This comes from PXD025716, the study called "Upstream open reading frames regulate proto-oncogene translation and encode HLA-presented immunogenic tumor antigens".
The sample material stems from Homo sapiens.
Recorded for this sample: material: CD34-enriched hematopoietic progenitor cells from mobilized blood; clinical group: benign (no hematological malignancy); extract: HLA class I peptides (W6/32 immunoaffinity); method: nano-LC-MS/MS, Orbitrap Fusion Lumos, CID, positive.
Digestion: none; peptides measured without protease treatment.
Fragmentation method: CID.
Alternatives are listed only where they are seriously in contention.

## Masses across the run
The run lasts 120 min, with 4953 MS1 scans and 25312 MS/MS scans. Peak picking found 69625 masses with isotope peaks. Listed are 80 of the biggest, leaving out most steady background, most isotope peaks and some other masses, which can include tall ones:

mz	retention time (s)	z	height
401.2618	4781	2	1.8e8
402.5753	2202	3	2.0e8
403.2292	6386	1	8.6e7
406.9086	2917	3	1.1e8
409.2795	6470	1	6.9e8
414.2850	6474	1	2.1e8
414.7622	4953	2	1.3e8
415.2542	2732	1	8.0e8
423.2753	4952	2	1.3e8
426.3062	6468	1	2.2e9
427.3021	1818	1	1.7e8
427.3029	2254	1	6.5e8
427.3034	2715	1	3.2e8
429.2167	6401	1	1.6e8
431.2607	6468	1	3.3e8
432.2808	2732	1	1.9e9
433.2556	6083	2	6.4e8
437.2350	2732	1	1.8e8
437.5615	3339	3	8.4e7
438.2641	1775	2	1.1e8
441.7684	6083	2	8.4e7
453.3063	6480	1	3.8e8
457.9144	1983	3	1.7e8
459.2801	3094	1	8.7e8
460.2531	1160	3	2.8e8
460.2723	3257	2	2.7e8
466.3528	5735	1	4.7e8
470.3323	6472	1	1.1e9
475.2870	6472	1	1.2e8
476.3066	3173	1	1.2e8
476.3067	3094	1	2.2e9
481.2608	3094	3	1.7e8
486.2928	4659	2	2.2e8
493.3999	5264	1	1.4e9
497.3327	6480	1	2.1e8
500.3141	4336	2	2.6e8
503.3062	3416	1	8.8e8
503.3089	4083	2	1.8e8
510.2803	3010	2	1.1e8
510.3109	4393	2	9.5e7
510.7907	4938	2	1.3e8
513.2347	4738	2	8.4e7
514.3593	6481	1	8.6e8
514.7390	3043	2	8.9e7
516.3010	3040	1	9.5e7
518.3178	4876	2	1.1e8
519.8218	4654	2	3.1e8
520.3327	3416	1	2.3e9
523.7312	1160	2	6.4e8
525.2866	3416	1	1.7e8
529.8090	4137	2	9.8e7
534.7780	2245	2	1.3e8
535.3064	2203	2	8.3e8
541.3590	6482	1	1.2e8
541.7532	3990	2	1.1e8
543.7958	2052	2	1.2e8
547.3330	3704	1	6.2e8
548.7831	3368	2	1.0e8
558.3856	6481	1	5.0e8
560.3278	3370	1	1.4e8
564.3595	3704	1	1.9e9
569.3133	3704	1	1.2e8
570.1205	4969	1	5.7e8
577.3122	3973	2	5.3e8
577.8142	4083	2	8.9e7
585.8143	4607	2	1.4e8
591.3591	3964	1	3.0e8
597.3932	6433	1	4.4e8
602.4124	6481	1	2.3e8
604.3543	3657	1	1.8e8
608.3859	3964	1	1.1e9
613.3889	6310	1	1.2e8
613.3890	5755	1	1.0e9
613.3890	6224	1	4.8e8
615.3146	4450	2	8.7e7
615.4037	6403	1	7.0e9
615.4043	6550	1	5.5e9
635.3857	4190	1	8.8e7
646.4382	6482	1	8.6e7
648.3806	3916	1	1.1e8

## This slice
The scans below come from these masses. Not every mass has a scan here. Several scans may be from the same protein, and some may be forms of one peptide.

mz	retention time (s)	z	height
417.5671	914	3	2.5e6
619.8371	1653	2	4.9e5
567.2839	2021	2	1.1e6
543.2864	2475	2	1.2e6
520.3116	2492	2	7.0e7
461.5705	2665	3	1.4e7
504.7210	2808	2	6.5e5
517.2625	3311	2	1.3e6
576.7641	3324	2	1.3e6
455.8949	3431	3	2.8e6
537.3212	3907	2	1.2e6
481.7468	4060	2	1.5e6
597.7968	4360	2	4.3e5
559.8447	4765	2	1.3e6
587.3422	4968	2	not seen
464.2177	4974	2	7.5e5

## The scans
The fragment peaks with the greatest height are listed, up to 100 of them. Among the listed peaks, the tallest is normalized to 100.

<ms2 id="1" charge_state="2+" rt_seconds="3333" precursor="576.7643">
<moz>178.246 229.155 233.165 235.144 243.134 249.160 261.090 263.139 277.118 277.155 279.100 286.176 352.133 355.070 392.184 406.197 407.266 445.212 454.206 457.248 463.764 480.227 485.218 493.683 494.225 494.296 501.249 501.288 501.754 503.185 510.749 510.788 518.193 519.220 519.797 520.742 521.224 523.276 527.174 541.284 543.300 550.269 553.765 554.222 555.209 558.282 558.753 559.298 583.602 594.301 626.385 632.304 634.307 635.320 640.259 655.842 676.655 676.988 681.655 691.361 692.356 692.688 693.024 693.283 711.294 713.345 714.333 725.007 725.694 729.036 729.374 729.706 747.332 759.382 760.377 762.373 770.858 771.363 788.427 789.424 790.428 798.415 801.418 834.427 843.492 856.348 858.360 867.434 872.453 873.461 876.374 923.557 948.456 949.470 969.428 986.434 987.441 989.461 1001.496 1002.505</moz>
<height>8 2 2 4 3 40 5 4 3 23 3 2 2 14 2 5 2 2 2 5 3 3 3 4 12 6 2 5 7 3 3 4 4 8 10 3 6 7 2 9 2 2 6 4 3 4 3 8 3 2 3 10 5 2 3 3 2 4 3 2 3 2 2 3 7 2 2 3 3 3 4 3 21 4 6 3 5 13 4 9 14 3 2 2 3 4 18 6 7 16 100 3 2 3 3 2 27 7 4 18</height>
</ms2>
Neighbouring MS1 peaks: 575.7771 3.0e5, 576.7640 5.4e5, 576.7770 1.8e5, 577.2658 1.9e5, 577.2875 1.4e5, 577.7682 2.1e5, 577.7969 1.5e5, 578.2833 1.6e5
Putative peptide: YLEDLHSEF
Certainty: very strong
From: Vesicle-trafficking protein SEC22b (SEC22B, O75396)
Ion assignments:
m/z 243.134: int. LE
m/z 249.160: a2
m/z 277.118: y2-H2O
m/z 277.155: b2
m/z 406.197: b3
m/z 485.218: b8-H2O(2+)
m/z 494.225: b8(2+)
m/z 519.220: y4
m/z 521.224: b4
m/z 632.304: y5
m/z 634.307: b5
m/z 747.332: y6
m/z 771.363: b6
m/z 858.360: y7-H2O
m/z 876.374: y7
m/z 969.428: b8-H2O
m/z 987.441: b8
m/z 989.461: y8

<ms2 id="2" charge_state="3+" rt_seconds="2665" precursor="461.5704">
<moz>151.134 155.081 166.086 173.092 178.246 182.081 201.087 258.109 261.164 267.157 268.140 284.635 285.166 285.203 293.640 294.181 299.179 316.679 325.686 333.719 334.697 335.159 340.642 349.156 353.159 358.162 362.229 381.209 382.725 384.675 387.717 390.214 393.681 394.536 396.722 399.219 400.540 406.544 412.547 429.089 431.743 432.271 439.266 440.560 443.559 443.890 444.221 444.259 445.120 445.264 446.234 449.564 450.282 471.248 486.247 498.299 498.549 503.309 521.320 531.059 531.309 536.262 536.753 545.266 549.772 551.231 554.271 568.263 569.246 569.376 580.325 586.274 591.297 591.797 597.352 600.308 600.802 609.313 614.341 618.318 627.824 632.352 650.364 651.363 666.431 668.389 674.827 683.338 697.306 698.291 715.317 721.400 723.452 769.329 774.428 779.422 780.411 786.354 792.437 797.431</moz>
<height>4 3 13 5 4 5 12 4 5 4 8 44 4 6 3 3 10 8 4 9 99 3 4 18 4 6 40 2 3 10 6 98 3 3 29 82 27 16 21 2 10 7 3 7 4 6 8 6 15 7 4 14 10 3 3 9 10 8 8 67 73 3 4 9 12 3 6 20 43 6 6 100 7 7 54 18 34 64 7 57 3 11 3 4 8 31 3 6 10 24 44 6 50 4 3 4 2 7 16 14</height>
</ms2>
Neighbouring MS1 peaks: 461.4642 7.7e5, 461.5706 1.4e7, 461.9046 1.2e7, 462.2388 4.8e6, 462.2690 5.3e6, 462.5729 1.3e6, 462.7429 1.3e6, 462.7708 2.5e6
Putative peptide: QRWDEAFRKF
Certainty: very strong
From: DNA repair nuclease/redox regulator APEX1 (APEX1, P27695)
Ion assignments:
m/z 166.086: y1
m/z 173.092: int. EA-CO
m/z 201.087: int. EA
m/z 267.157: b2-H2O
m/z 268.140: b2-NH3
m/z 284.635: b4-H2O(2+)
m/z 285.166: b2
m/z 285.203: int. RK
m/z 293.640: b4(2+)
m/z 294.181: y2
m/z 299.179: y4(2+)
m/z 334.697: y5(2+)
m/z 349.156: b5-H2O(2+)
m/z 358.162: b5(2+)
m/z 384.675: b6-H2O(2+)
m/z 390.214: y6-H2O(2+)
m/z 393.681: b6(2+)
m/z 399.219: y6(2+)
m/z 432.271: y3-H2O
m/z 450.282: y3
m/z 471.248: b3
m/z 503.309: int. AFRK
m/z 536.262: b8-H2O(2+)
m/z 536.753: b8-NH3(2+)
m/z 545.266: b8(2+)
m/z 549.772: y8(2+)
m/z 568.263: b4-H2O
m/z 569.246: b4-NH3
m/z 580.325: y4-NH3
m/z 586.274: b4
m/z 597.352: y4
m/z 600.308: b9-H2O(2+)
m/z 600.802: b9-NH3(2+)
m/z 609.313: b9(2+)
m/z 627.824: y9(2+)
m/z 651.363: y5-NH3
m/z 668.389: y5
m/z 697.306: b5-H2O
m/z 698.291: b5-NH3
m/z 715.317: b5
m/z 769.329: b6-NH3
m/z 779.422: y6-H2O
m/z 780.411: y6-NH3
m/z 786.354: b6
m/z 797.431: y6

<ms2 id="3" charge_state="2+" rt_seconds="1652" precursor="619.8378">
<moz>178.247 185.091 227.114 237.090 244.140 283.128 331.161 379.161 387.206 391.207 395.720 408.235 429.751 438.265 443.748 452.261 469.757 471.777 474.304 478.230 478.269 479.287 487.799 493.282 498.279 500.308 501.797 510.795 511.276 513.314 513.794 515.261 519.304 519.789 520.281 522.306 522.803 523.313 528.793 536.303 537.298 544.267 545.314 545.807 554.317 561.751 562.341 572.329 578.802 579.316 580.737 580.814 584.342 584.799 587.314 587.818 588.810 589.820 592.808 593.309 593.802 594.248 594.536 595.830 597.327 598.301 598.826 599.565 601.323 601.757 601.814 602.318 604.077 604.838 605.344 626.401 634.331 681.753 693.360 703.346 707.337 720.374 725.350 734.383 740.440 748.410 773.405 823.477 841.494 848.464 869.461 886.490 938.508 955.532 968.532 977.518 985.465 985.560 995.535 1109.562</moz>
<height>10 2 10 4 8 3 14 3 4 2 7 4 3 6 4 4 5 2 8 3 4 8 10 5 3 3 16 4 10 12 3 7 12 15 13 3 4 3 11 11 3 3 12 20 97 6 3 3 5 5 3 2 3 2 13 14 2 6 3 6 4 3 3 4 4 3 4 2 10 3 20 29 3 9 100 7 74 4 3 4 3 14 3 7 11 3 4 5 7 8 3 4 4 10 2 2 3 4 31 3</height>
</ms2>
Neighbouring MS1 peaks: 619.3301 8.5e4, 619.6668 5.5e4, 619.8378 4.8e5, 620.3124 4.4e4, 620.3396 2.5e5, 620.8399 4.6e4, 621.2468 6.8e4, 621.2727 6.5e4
Putative peptide: SRFKDRIVSM
Certainty: very strong
From: Cohesin subunit SA-2 (STAG2, Q8N3U4)
Ion assignments:
m/z 227.114: b2-NH3
m/z 237.090: y2
m/z 244.140: b2
m/z 387.206: b6-NH3(2+)
m/z 391.207: b3
m/z 395.720: b6(2+)
m/z 443.748: b7-NH3(2+)
m/z 452.261: b7(2+)
m/z 493.282: b8-NH3(2+)
m/z 498.279: y8(2+)
m/z 501.797: b8(2+)
m/z 513.314: int. KDRI
m/z 519.304: b4
m/z 536.303: b9-H2O(2+)
m/z 545.314: b9(2+)
m/z 605.344: y5
m/z 634.331: b5
m/z 703.346: y6-NH3
m/z 720.374: y6
m/z 773.405: b6-NH3
m/z 848.464: y7
m/z 886.490: b7-NH3
m/z 977.518: y8-H2O
m/z 985.560: b8-NH3
m/z 995.535: y8

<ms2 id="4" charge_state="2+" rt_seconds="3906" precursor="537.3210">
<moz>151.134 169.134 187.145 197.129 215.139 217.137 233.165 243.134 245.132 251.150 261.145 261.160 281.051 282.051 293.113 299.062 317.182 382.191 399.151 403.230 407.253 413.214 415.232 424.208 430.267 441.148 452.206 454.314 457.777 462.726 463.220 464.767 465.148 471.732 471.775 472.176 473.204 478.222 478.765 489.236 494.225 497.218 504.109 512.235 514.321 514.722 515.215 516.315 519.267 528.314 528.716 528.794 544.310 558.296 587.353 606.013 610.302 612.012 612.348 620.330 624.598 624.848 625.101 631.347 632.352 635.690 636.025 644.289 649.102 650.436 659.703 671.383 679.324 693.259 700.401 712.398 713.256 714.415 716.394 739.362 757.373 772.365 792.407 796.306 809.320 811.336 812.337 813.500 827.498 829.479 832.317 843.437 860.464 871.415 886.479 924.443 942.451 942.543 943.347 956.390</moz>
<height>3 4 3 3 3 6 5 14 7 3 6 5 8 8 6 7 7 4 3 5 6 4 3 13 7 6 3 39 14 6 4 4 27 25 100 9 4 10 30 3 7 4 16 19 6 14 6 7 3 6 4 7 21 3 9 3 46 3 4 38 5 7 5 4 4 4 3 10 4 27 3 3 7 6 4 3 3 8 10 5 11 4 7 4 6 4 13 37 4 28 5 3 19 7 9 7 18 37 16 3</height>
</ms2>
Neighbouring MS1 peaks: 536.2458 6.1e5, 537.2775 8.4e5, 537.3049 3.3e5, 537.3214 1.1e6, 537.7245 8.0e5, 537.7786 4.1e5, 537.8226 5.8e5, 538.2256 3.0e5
Putative peptide: ARLLPVYEL
Certainty: very strong
From: Adenosine deaminase 2 (ADA2, Q9NZK5)
Ion assignments:
m/z 243.134: y2-H2O
m/z 261.145: y2
m/z 407.253: b7(2+)
m/z 424.208: y3
m/z 454.314: b4
m/z 471.775: b8(2+)
m/z 489.236: int. PVYE
m/z 528.314: p-H2O(2+)
m/z 620.330: y5
m/z 650.436: b6
m/z 813.500: b7
m/z 942.543: b8

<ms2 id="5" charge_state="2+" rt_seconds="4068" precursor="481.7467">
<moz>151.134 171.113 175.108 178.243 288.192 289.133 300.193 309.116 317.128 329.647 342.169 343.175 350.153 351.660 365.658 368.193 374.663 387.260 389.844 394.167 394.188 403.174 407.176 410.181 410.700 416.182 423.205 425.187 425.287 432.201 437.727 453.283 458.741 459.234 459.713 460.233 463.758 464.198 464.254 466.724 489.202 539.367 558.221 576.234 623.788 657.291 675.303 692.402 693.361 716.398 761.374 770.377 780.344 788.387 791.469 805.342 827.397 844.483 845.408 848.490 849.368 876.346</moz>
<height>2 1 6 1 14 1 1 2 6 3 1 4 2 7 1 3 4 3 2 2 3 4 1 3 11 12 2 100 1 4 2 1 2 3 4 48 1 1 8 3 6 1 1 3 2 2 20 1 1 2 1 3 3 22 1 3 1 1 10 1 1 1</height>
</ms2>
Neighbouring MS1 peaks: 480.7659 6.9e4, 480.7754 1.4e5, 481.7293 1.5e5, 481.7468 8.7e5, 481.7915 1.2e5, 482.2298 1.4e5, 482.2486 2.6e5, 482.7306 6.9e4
Putative peptide: IMDESVLGV
Certainty: very strong
From: Cohesin subunit SA-2 (STAG2, Q8N3U4)
Ion assignments:
m/z 175.108: y2
m/z 288.192: y3
m/z 300.193: int. SVL
m/z 387.260: y4
m/z 489.202: b4
m/z 558.221: b5-H2O
m/z 576.234: b5
m/z 657.291: b6-H2O
m/z 675.303: b6
m/z 770.377: b7-H2O
m/z 788.387: b7
m/z 827.397: b8-H2O
m/z 845.408: b8

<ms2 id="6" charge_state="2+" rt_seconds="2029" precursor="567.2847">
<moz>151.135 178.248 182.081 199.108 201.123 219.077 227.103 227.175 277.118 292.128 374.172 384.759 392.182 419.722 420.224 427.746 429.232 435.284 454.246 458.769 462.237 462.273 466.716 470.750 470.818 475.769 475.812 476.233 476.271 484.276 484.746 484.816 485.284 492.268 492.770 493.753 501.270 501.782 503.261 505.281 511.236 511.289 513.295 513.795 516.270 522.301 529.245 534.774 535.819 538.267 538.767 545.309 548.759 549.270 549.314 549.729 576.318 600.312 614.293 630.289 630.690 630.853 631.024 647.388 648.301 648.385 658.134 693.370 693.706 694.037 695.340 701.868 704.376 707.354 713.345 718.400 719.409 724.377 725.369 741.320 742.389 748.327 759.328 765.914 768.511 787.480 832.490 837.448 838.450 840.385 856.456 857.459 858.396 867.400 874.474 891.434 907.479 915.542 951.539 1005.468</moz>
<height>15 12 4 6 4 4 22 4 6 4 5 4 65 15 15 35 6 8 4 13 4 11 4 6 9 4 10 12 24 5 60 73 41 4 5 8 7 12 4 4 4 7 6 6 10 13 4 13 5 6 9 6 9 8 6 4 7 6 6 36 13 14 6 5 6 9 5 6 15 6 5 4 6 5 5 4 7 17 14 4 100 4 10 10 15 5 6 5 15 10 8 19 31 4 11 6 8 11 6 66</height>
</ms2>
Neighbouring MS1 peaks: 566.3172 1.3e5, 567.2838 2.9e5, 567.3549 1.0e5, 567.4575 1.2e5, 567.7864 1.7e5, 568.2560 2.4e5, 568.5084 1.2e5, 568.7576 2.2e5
Putative peptide: KFVETHPEF
Certainty: very strong
From: Adenosine deaminase 2 (ADA2, Q9NZK5)
Ion assignments:
m/z 277.118: y2-H2O
m/z 374.172: y3-H2O
m/z 392.182: y3
m/z 420.224: b7(2+)
m/z 476.233: b8-NH3(2+)
m/z 484.746: b8(2+)
m/z 511.236: y4-H2O
m/z 529.245: y4
m/z 630.289: y5
m/z 724.377: b6-H2O
m/z 725.369: b6-NH3
m/z 741.320: y6-H2O
m/z 742.389: b6
m/z 759.328: y6
m/z 840.385: y7-H2O
m/z 858.396: y7
m/z 1005.468: y8

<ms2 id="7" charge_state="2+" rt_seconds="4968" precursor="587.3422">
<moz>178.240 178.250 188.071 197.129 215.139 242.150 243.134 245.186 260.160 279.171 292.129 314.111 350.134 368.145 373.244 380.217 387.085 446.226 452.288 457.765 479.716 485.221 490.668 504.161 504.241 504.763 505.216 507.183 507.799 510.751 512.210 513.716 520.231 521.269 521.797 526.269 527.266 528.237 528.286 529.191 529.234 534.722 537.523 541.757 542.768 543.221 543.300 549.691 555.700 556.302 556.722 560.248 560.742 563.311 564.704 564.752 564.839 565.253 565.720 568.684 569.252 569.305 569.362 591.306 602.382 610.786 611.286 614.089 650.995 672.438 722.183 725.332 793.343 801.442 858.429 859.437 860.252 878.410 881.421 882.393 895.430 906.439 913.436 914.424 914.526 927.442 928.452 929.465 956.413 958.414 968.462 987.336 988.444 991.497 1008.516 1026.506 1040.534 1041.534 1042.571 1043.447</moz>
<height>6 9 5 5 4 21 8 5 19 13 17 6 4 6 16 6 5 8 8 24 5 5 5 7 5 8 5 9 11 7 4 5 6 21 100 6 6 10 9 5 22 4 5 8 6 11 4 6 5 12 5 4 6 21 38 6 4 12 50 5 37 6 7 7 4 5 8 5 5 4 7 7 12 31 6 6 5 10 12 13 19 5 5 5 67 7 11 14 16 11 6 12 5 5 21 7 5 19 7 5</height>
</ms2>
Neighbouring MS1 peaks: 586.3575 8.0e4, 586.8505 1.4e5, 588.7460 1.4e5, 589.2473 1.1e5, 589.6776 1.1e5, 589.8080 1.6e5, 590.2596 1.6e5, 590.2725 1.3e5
Putative peptide: TRFWPIIQI
Certainty: very strong
From: Cullin-7 (CUL7, Q14999)
Ion assignments:
m/z 242.150: y2-H2O
m/z 243.134: y2-NH3
m/z 260.160: y2
m/z 373.244: y3
m/z 452.288: int. PIIQ
m/z 457.765: b7(2+)
m/z 521.797: b8(2+)
m/z 563.311: a4
m/z 591.306: b4
m/z 801.442: b6
m/z 914.526: b7

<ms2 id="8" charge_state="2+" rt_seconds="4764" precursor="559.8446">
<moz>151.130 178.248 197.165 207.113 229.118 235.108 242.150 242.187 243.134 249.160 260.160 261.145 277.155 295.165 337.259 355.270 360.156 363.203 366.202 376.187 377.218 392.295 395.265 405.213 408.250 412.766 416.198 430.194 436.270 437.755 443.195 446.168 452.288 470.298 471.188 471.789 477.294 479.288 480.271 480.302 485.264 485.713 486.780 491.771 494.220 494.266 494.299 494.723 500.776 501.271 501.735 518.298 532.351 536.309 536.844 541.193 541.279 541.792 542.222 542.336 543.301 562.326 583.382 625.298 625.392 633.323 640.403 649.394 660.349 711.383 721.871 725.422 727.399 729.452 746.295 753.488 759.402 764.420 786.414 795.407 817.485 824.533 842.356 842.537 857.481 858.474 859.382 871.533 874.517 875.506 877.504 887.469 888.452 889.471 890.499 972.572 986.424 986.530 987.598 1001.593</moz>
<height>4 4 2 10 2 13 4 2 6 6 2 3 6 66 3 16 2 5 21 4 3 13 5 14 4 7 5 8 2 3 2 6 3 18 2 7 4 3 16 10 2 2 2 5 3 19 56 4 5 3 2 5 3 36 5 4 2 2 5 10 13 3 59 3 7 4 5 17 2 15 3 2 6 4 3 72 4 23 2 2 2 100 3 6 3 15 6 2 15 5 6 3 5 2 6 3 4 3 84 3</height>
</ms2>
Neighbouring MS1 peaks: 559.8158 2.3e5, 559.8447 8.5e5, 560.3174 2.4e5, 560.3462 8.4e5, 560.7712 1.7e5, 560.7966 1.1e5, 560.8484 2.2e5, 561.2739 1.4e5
Putative peptide: KILDIGLAYI
Certainty: very strong
From: Vacuolar protein sorting-associated protein 41 homolog (VPS41, P49754)
Ion assignments:
m/z 207.113: int. AY-CO
m/z 229.118: int. LD
m/z 235.108: int. AY
m/z 242.150: int. GLA
m/z 242.187: b2
m/z 277.155: y2-H2O
m/z 295.165: y2
m/z 337.259: b3-H2O
m/z 355.270: b3
m/z 366.202: y3
m/z 405.213: int. GLAY
m/z 412.766: b8(2+)
m/z 452.288: b4-H2O
m/z 470.298: b4
m/z 479.288: y4
m/z 494.299: b9(2+)
m/z 536.309: y5
m/z 583.382: b5
m/z 640.403: b6
m/z 649.394: y6
m/z 753.488: b7
m/z 764.420: y7
m/z 824.533: b8
m/z 877.504: y8
m/z 972.572: y9-H2O

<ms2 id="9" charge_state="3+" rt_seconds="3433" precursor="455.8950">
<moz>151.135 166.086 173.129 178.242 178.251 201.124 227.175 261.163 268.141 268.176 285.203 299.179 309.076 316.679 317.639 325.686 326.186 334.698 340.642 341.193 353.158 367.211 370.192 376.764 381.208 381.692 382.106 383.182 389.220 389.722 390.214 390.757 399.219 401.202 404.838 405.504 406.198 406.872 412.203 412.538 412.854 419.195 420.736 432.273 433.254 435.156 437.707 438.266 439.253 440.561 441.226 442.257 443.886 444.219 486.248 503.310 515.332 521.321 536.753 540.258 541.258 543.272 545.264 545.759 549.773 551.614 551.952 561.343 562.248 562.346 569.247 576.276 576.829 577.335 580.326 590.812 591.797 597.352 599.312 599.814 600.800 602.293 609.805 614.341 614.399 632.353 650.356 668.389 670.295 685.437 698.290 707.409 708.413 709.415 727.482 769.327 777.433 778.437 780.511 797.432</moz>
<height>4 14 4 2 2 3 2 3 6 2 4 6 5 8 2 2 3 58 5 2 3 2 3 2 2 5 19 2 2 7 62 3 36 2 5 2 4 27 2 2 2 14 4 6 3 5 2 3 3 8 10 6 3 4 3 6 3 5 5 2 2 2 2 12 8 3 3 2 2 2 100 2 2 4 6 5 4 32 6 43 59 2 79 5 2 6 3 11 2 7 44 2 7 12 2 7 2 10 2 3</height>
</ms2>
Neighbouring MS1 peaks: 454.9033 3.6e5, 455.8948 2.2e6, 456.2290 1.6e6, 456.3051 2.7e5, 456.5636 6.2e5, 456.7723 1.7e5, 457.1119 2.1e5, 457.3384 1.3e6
Compared with scan 2, the neutral mass is about 17.03 Da lighter. Shared peaks include that scan's y1, y4, y4(2+), y5, y5(2+), y6, y6(2+) and y8(2+). Moved by the same mass, divided by the ion's charge: scan 2's b2 to 268.141, b4 to 569.247, b5 to 698.290, b6 to 769.327, b8(2+) to 536.753.
Putative peptide: (pyro)-QRWDEAFRKF
Certainty: very strong
From: DNA repair nuclease/redox regulator APEX1 (APEX1, P27695)
Ion assignments:
m/z 166.086: y1
m/z 268.141: b2
m/z 285.203: int. RK
m/z 299.179: y4(2+)
m/z 326.186: y5-NH3(2+)
m/z 334.698: y5(2+)
m/z 340.642: b5-H2O(2+)
m/z 390.214: y6-H2O(2+)
m/z 399.219: y6(2+)
m/z 432.273: y3-H2O
m/z 433.254: y3-NH3
m/z 503.310: int. AFRK
m/z 536.753: b8(2+)
m/z 541.258: y8-NH3(2+)
m/z 549.773: y8(2+)
m/z 569.247: b4
m/z 580.326: y4-NH3
m/z 591.797: b9-H2O(2+)
m/z 597.352: y4
m/z 600.800: b9(2+)
m/z 668.389: y5
m/z 670.295: a5
m/z 698.290: b5
m/z 769.327: b6
m/z 797.432: y6

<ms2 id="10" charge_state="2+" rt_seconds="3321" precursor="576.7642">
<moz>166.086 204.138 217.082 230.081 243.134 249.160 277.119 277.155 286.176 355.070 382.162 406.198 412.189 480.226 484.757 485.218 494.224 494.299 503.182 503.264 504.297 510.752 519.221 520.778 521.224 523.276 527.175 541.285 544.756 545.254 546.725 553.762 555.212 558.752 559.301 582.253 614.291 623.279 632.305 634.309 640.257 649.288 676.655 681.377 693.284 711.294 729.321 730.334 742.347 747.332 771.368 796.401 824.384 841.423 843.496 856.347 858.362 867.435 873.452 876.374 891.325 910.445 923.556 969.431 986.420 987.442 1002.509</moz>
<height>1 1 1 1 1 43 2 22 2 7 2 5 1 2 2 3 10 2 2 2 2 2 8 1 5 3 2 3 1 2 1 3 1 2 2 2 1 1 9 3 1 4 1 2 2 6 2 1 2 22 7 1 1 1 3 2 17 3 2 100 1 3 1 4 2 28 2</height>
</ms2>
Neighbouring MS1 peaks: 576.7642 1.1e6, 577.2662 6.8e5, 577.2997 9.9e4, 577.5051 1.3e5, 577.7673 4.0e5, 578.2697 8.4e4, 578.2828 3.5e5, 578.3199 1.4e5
Same precursor as scan 1 and at about the same time. Recurring here: that scan's b5, b6, b8, b8(2+), y4, y5, y6 and y7.
Putative peptide: YLEDLHSEF
Certainty: very strong
From: Vesicle-trafficking protein SEC22b (SEC22B, O75396)
Ion assignments:
m/z 166.086: y1
m/z 217.082: int. SE
m/z 243.134: int. LE
m/z 249.160: a2
m/z 277.119: y2-H2O
m/z 277.155: b2
m/z 382.162: y3
m/z 406.198: b3
m/z 485.218: b8-H2O(2+)
m/z 494.224: b8(2+)
m/z 519.221: y4
m/z 521.224: b4
m/z 614.291: y5-H2O
m/z 632.305: y5
m/z 634.309: b5
m/z 729.321: y6-H2O
m/z 747.332: y6
m/z 771.368: b6
m/z 858.362: y7-H2O
m/z 876.374: y7
m/z 969.431: b8-H2O
m/z 987.442: b8

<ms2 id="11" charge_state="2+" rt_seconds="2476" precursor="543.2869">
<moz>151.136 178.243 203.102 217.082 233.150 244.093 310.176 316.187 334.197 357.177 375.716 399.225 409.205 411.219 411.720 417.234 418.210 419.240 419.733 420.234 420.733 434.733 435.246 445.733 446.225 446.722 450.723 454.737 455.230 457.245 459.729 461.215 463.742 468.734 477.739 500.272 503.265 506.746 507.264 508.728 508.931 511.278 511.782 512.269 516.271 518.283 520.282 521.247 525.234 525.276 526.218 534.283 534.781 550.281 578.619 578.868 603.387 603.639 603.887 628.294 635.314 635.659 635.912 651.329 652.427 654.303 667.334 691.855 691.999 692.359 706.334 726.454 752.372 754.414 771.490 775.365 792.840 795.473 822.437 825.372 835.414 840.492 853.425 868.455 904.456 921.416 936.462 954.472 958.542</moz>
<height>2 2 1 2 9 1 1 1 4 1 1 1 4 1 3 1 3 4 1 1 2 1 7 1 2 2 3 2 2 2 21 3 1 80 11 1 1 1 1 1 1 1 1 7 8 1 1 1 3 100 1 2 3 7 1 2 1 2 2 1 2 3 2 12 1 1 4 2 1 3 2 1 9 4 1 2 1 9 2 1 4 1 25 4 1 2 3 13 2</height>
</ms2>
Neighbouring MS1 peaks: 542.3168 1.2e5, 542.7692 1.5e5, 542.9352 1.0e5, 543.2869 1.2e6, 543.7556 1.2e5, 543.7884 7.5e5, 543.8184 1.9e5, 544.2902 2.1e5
Putative peptide: RYVMTTTTL
Certainty: very strong
From: Eukaryotic translation initiation factor 2 subunit 1 (EIF2S1, P05198)
Ion assignments:
m/z 203.102: int. TT
m/z 233.150: y2
m/z 316.187: y3-H2O
m/z 334.197: y3
m/z 417.234: y4-H2O
m/z 418.210: b7-H2O(2+)
m/z 419.240: b3
m/z 435.246: y4
m/z 468.734: b8-H2O(2+)
m/z 477.739: b8(2+)
m/z 518.283: y5-H2O
m/z 534.283: p-H2O(2+)
m/z 550.281: b4
m/z 651.329: b5
m/z 667.334: y6
m/z 752.372: b6
m/z 835.414: b7-H2O
m/z 853.425: b7
m/z 936.462: b8-H2O
m/z 954.472: b8

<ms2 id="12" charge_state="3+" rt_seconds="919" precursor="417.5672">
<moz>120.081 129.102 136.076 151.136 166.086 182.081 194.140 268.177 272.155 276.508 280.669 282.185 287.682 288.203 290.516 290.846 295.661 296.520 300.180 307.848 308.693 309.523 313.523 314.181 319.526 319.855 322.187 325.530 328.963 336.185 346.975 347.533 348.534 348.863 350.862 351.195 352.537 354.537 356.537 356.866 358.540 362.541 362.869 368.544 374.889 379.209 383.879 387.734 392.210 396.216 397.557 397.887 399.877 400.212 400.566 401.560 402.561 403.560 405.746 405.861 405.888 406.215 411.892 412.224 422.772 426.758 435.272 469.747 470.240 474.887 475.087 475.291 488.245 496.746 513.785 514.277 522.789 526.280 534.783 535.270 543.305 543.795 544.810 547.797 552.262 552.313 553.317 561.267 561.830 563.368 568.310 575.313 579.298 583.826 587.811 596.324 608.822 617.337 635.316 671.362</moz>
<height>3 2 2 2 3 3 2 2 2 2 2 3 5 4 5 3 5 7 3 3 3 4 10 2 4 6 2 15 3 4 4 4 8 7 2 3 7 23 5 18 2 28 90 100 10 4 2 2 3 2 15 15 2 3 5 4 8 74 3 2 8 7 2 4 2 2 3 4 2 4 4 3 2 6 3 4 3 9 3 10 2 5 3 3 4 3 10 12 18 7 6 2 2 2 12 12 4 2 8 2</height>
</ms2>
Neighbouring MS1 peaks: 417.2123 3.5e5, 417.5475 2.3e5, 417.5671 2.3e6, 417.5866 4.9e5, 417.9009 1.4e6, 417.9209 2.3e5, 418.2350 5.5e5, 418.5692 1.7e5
Putative peptide: RRFRPRSEF
Certainty: strong
From: Cullin-7 (CUL7, Q14999)
Ion assignments:
m/z 120.081: F immonium
m/z 166.086: y1
m/z 300.180: b4-NH3(2+)
m/z 308.693: b4(2+)
m/z 396.216: y6(2+)
m/z 411.892: p-NH3(3+)
m/z 426.758: b6-NH3(2+)
m/z 435.272: b6(2+)
m/z 469.747: y7(2+)
m/z 543.305: b8(2+)
m/z 547.797: y8(2+)
m/z 635.316: y5

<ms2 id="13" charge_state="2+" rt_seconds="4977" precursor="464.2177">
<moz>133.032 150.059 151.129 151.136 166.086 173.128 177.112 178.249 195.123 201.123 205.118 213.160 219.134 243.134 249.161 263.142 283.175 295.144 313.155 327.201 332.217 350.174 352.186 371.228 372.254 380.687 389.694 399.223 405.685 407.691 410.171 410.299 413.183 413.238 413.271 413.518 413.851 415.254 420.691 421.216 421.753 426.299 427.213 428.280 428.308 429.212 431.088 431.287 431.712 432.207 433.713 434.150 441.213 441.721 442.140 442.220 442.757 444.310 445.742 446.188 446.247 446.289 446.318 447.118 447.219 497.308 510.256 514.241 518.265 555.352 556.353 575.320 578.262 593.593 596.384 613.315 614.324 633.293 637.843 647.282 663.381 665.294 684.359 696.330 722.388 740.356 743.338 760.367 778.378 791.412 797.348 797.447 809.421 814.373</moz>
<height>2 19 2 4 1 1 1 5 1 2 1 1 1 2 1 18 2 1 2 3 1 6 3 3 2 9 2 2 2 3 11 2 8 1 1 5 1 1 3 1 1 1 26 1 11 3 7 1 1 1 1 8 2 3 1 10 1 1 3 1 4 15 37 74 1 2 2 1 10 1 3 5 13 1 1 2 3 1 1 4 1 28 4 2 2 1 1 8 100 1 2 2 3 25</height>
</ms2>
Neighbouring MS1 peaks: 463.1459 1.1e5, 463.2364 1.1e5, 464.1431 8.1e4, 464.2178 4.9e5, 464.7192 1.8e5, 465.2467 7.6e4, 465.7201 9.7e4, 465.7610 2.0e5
Putative peptide: FFDPASIM
Certainty: very strong
From: Cohesin subunit SA-2 (STAG2, Q8N3U4)
Ion assignments:
m/z 150.059: y1
m/z 263.142: y2
m/z 295.144: b2
m/z 350.174: y3
m/z 410.171: b3
m/z 421.216: y4
m/z 518.265: y5
m/z 578.262: b5
m/z 633.293: y6
m/z 647.282: b6-H2O
m/z 665.294: b6
m/z 760.367: b7-H2O
m/z 778.378: b7

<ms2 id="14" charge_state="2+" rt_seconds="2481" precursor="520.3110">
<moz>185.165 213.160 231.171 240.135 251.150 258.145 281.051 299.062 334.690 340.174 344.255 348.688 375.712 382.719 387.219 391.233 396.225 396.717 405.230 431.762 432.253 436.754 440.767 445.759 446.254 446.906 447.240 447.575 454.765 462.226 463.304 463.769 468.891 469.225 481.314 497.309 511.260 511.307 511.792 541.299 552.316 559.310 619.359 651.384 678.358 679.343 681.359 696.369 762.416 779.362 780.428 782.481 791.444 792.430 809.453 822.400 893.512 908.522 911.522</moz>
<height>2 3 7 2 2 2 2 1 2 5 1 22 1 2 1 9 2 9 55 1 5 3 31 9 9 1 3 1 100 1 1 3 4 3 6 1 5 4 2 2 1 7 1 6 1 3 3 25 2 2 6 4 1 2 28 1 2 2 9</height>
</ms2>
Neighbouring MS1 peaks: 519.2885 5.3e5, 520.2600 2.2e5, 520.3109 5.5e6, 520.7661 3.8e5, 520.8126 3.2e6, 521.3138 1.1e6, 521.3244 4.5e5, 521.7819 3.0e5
Putative peptide: KESTLHLVL
Certainty: very strong
From: Ubiquitin-ribosomal protein eS31 fusion protein (RPS27A, P62979) (or a close relative)
Ion assignments:
m/z 213.160: y2-H2O
m/z 231.171: y2
m/z 240.135: b2-H2O
m/z 251.150: int. LH
m/z 258.145: b2
m/z 340.174: b6-NH3(2+)
m/z 344.255: y3
m/z 348.688: b6(2+)
m/z 396.225: b7-H2O(2+)
m/z 396.717: b7-NH3(2+)
m/z 405.230: b7(2+)
m/z 445.759: b8-H2O(2+)
m/z 446.254: b8-NH3(2+)
m/z 454.765: b8(2+)
m/z 463.304: y4-H2O
m/z 481.314: y4
m/z 511.307: p-H2O(2+)
m/z 541.299: b5-H2O
m/z 559.310: b5
m/z 678.358: b6-H2O
m/z 679.343: b6-NH3
m/z 696.369: b6
m/z 782.481: y7
m/z 791.444: b7-H2O
m/z 792.430: b7-NH3
m/z 809.453: b7
m/z 893.512: y8-H2O
m/z 908.522: b8
m/z 911.522: y8

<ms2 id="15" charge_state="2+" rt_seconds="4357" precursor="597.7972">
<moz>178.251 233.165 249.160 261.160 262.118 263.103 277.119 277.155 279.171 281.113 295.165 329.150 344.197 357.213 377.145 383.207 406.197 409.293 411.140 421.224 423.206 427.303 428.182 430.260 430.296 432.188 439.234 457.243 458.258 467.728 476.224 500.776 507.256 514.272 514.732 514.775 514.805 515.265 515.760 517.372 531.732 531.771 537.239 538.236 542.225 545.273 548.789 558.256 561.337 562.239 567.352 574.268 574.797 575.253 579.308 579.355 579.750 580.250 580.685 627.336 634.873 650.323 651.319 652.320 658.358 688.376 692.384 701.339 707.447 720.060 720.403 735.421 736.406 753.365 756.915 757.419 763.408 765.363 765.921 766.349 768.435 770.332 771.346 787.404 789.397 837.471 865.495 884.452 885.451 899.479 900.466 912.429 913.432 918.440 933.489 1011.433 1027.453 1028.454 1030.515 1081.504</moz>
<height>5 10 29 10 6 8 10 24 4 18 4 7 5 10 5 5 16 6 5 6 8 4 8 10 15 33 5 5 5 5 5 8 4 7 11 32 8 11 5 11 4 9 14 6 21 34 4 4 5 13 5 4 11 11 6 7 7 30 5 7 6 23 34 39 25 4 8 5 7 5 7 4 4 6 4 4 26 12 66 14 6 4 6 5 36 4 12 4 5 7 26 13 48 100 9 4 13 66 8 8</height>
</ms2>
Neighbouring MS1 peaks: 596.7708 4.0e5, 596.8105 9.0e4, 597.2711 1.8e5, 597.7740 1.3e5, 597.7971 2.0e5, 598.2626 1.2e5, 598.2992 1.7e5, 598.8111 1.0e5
Putative peptide: IYEMILHEF
Certainty: very strong
From: Vacuolar protein sorting-associated protein 41 homolog (VPS41, P49754)
Ion assignments:
m/z 249.160: a2
m/z 277.119: y2-H2O
m/z 277.155: b2
m/z 406.197: b3
m/z 432.188: y3
m/z 537.239: b4
m/z 545.273: y4
m/z 650.323: b5
m/z 658.358: y5
m/z 763.408: b6
m/z 789.397: y6
m/z 900.466: b7
m/z 918.440: y7
m/z 1081.504: y8
Probable second peptide in the scan: KYMDINFDF, charge 2, m/z 596.77; its peaks: y2 281.113, b3 423.206, y3 428.182, b4 538.236, y4 542.225, b5 651.319, b6 765.363, y6 770.332, b7 912.429, b8 1027.453

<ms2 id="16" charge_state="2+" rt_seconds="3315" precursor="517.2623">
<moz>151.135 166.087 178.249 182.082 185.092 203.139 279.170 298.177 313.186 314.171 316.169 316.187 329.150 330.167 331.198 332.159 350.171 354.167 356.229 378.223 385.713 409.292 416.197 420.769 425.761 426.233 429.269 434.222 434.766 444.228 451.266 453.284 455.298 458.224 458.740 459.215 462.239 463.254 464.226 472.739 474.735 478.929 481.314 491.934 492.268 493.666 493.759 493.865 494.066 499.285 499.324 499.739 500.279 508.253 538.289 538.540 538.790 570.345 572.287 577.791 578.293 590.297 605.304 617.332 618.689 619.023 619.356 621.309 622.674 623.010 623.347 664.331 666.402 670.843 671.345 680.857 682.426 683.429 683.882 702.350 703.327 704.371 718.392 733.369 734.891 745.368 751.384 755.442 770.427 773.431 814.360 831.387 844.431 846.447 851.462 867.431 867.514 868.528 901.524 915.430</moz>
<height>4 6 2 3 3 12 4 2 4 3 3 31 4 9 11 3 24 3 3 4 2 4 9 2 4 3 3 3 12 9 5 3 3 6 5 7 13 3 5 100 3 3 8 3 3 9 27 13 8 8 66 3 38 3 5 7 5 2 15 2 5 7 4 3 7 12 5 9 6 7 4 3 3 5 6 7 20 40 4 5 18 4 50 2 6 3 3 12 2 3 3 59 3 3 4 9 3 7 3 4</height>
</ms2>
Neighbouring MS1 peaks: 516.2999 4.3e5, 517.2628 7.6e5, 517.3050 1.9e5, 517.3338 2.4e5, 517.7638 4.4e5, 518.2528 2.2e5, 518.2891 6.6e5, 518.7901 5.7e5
Putative peptide: MLAQQMQLA
Certainty: very strong
From: Muscleblind-like protein 1 (MBNL1, Q9NR56)
Ion assignments:
m/z 203.139: y2
m/z 313.186: y3-H2O
m/z 314.171: y3-NH3
m/z 316.169: b3
m/z 331.198: y3
m/z 444.228: b4
m/z 462.239: y4
m/z 508.253: p-H2O(2+)
m/z 572.287: b5
m/z 590.297: y5
m/z 703.327: b6
m/z 814.360: b7-NH3
m/z 831.387: b7

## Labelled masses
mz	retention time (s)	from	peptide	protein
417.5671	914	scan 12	RRFRPRSEF	CUL7
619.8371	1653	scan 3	SRFKDRIVSM	STAG2
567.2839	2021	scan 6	KFVETHPEF	ADA2
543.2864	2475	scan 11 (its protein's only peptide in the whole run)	RYVMTTTTL	EIF2S1 (rests on one peptide)
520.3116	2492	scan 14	KESTLHLVL	RPS27A (or a close relative)
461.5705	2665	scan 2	QRWDEAFRKF	APEX1
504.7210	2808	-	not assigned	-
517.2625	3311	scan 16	MLAQQMQLA	MBNL1
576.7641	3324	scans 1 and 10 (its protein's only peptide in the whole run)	YLEDLHSEF	SEC22B (rests on one peptide)
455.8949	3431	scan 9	(pyro)-QRWDEAFRKF	APEX1
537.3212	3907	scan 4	ARLLPVYEL	ADA2
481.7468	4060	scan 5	IMDESVLGV	STAG2
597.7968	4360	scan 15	IYEMILHEF	VPS41
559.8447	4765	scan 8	KILDIGLAYI	VPS41
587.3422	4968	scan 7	TRFWPIIQI	CUL7
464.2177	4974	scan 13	FFDPASIM	STAG2

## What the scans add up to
- Scans 3, 5 and 13: 3 peptides of Cohesin subunit SA-2 (STAG2, Q8N3U4). These scans cover residues 369-378 and 1214-1228 of its 1231 residues.
- Scans 4 and 6: 2 peptides of Adenosine deaminase 2 (ADA2, Q9NZK5). These scans cover residues 247-255 and 275-283 of its 511 residues.
- Scans 7 and 12: 2 peptides of Cullin-7 (CUL7, Q14999). These scans cover residues 355-363 and 939-947 of its 1698 residues.
- Scans 8 and 15: 2 peptides of Vacuolar protein sorting-associated protein 41 homolog (VPS41, P49754). These scans cover residues 393-402 and 460-468 of its 854 residues.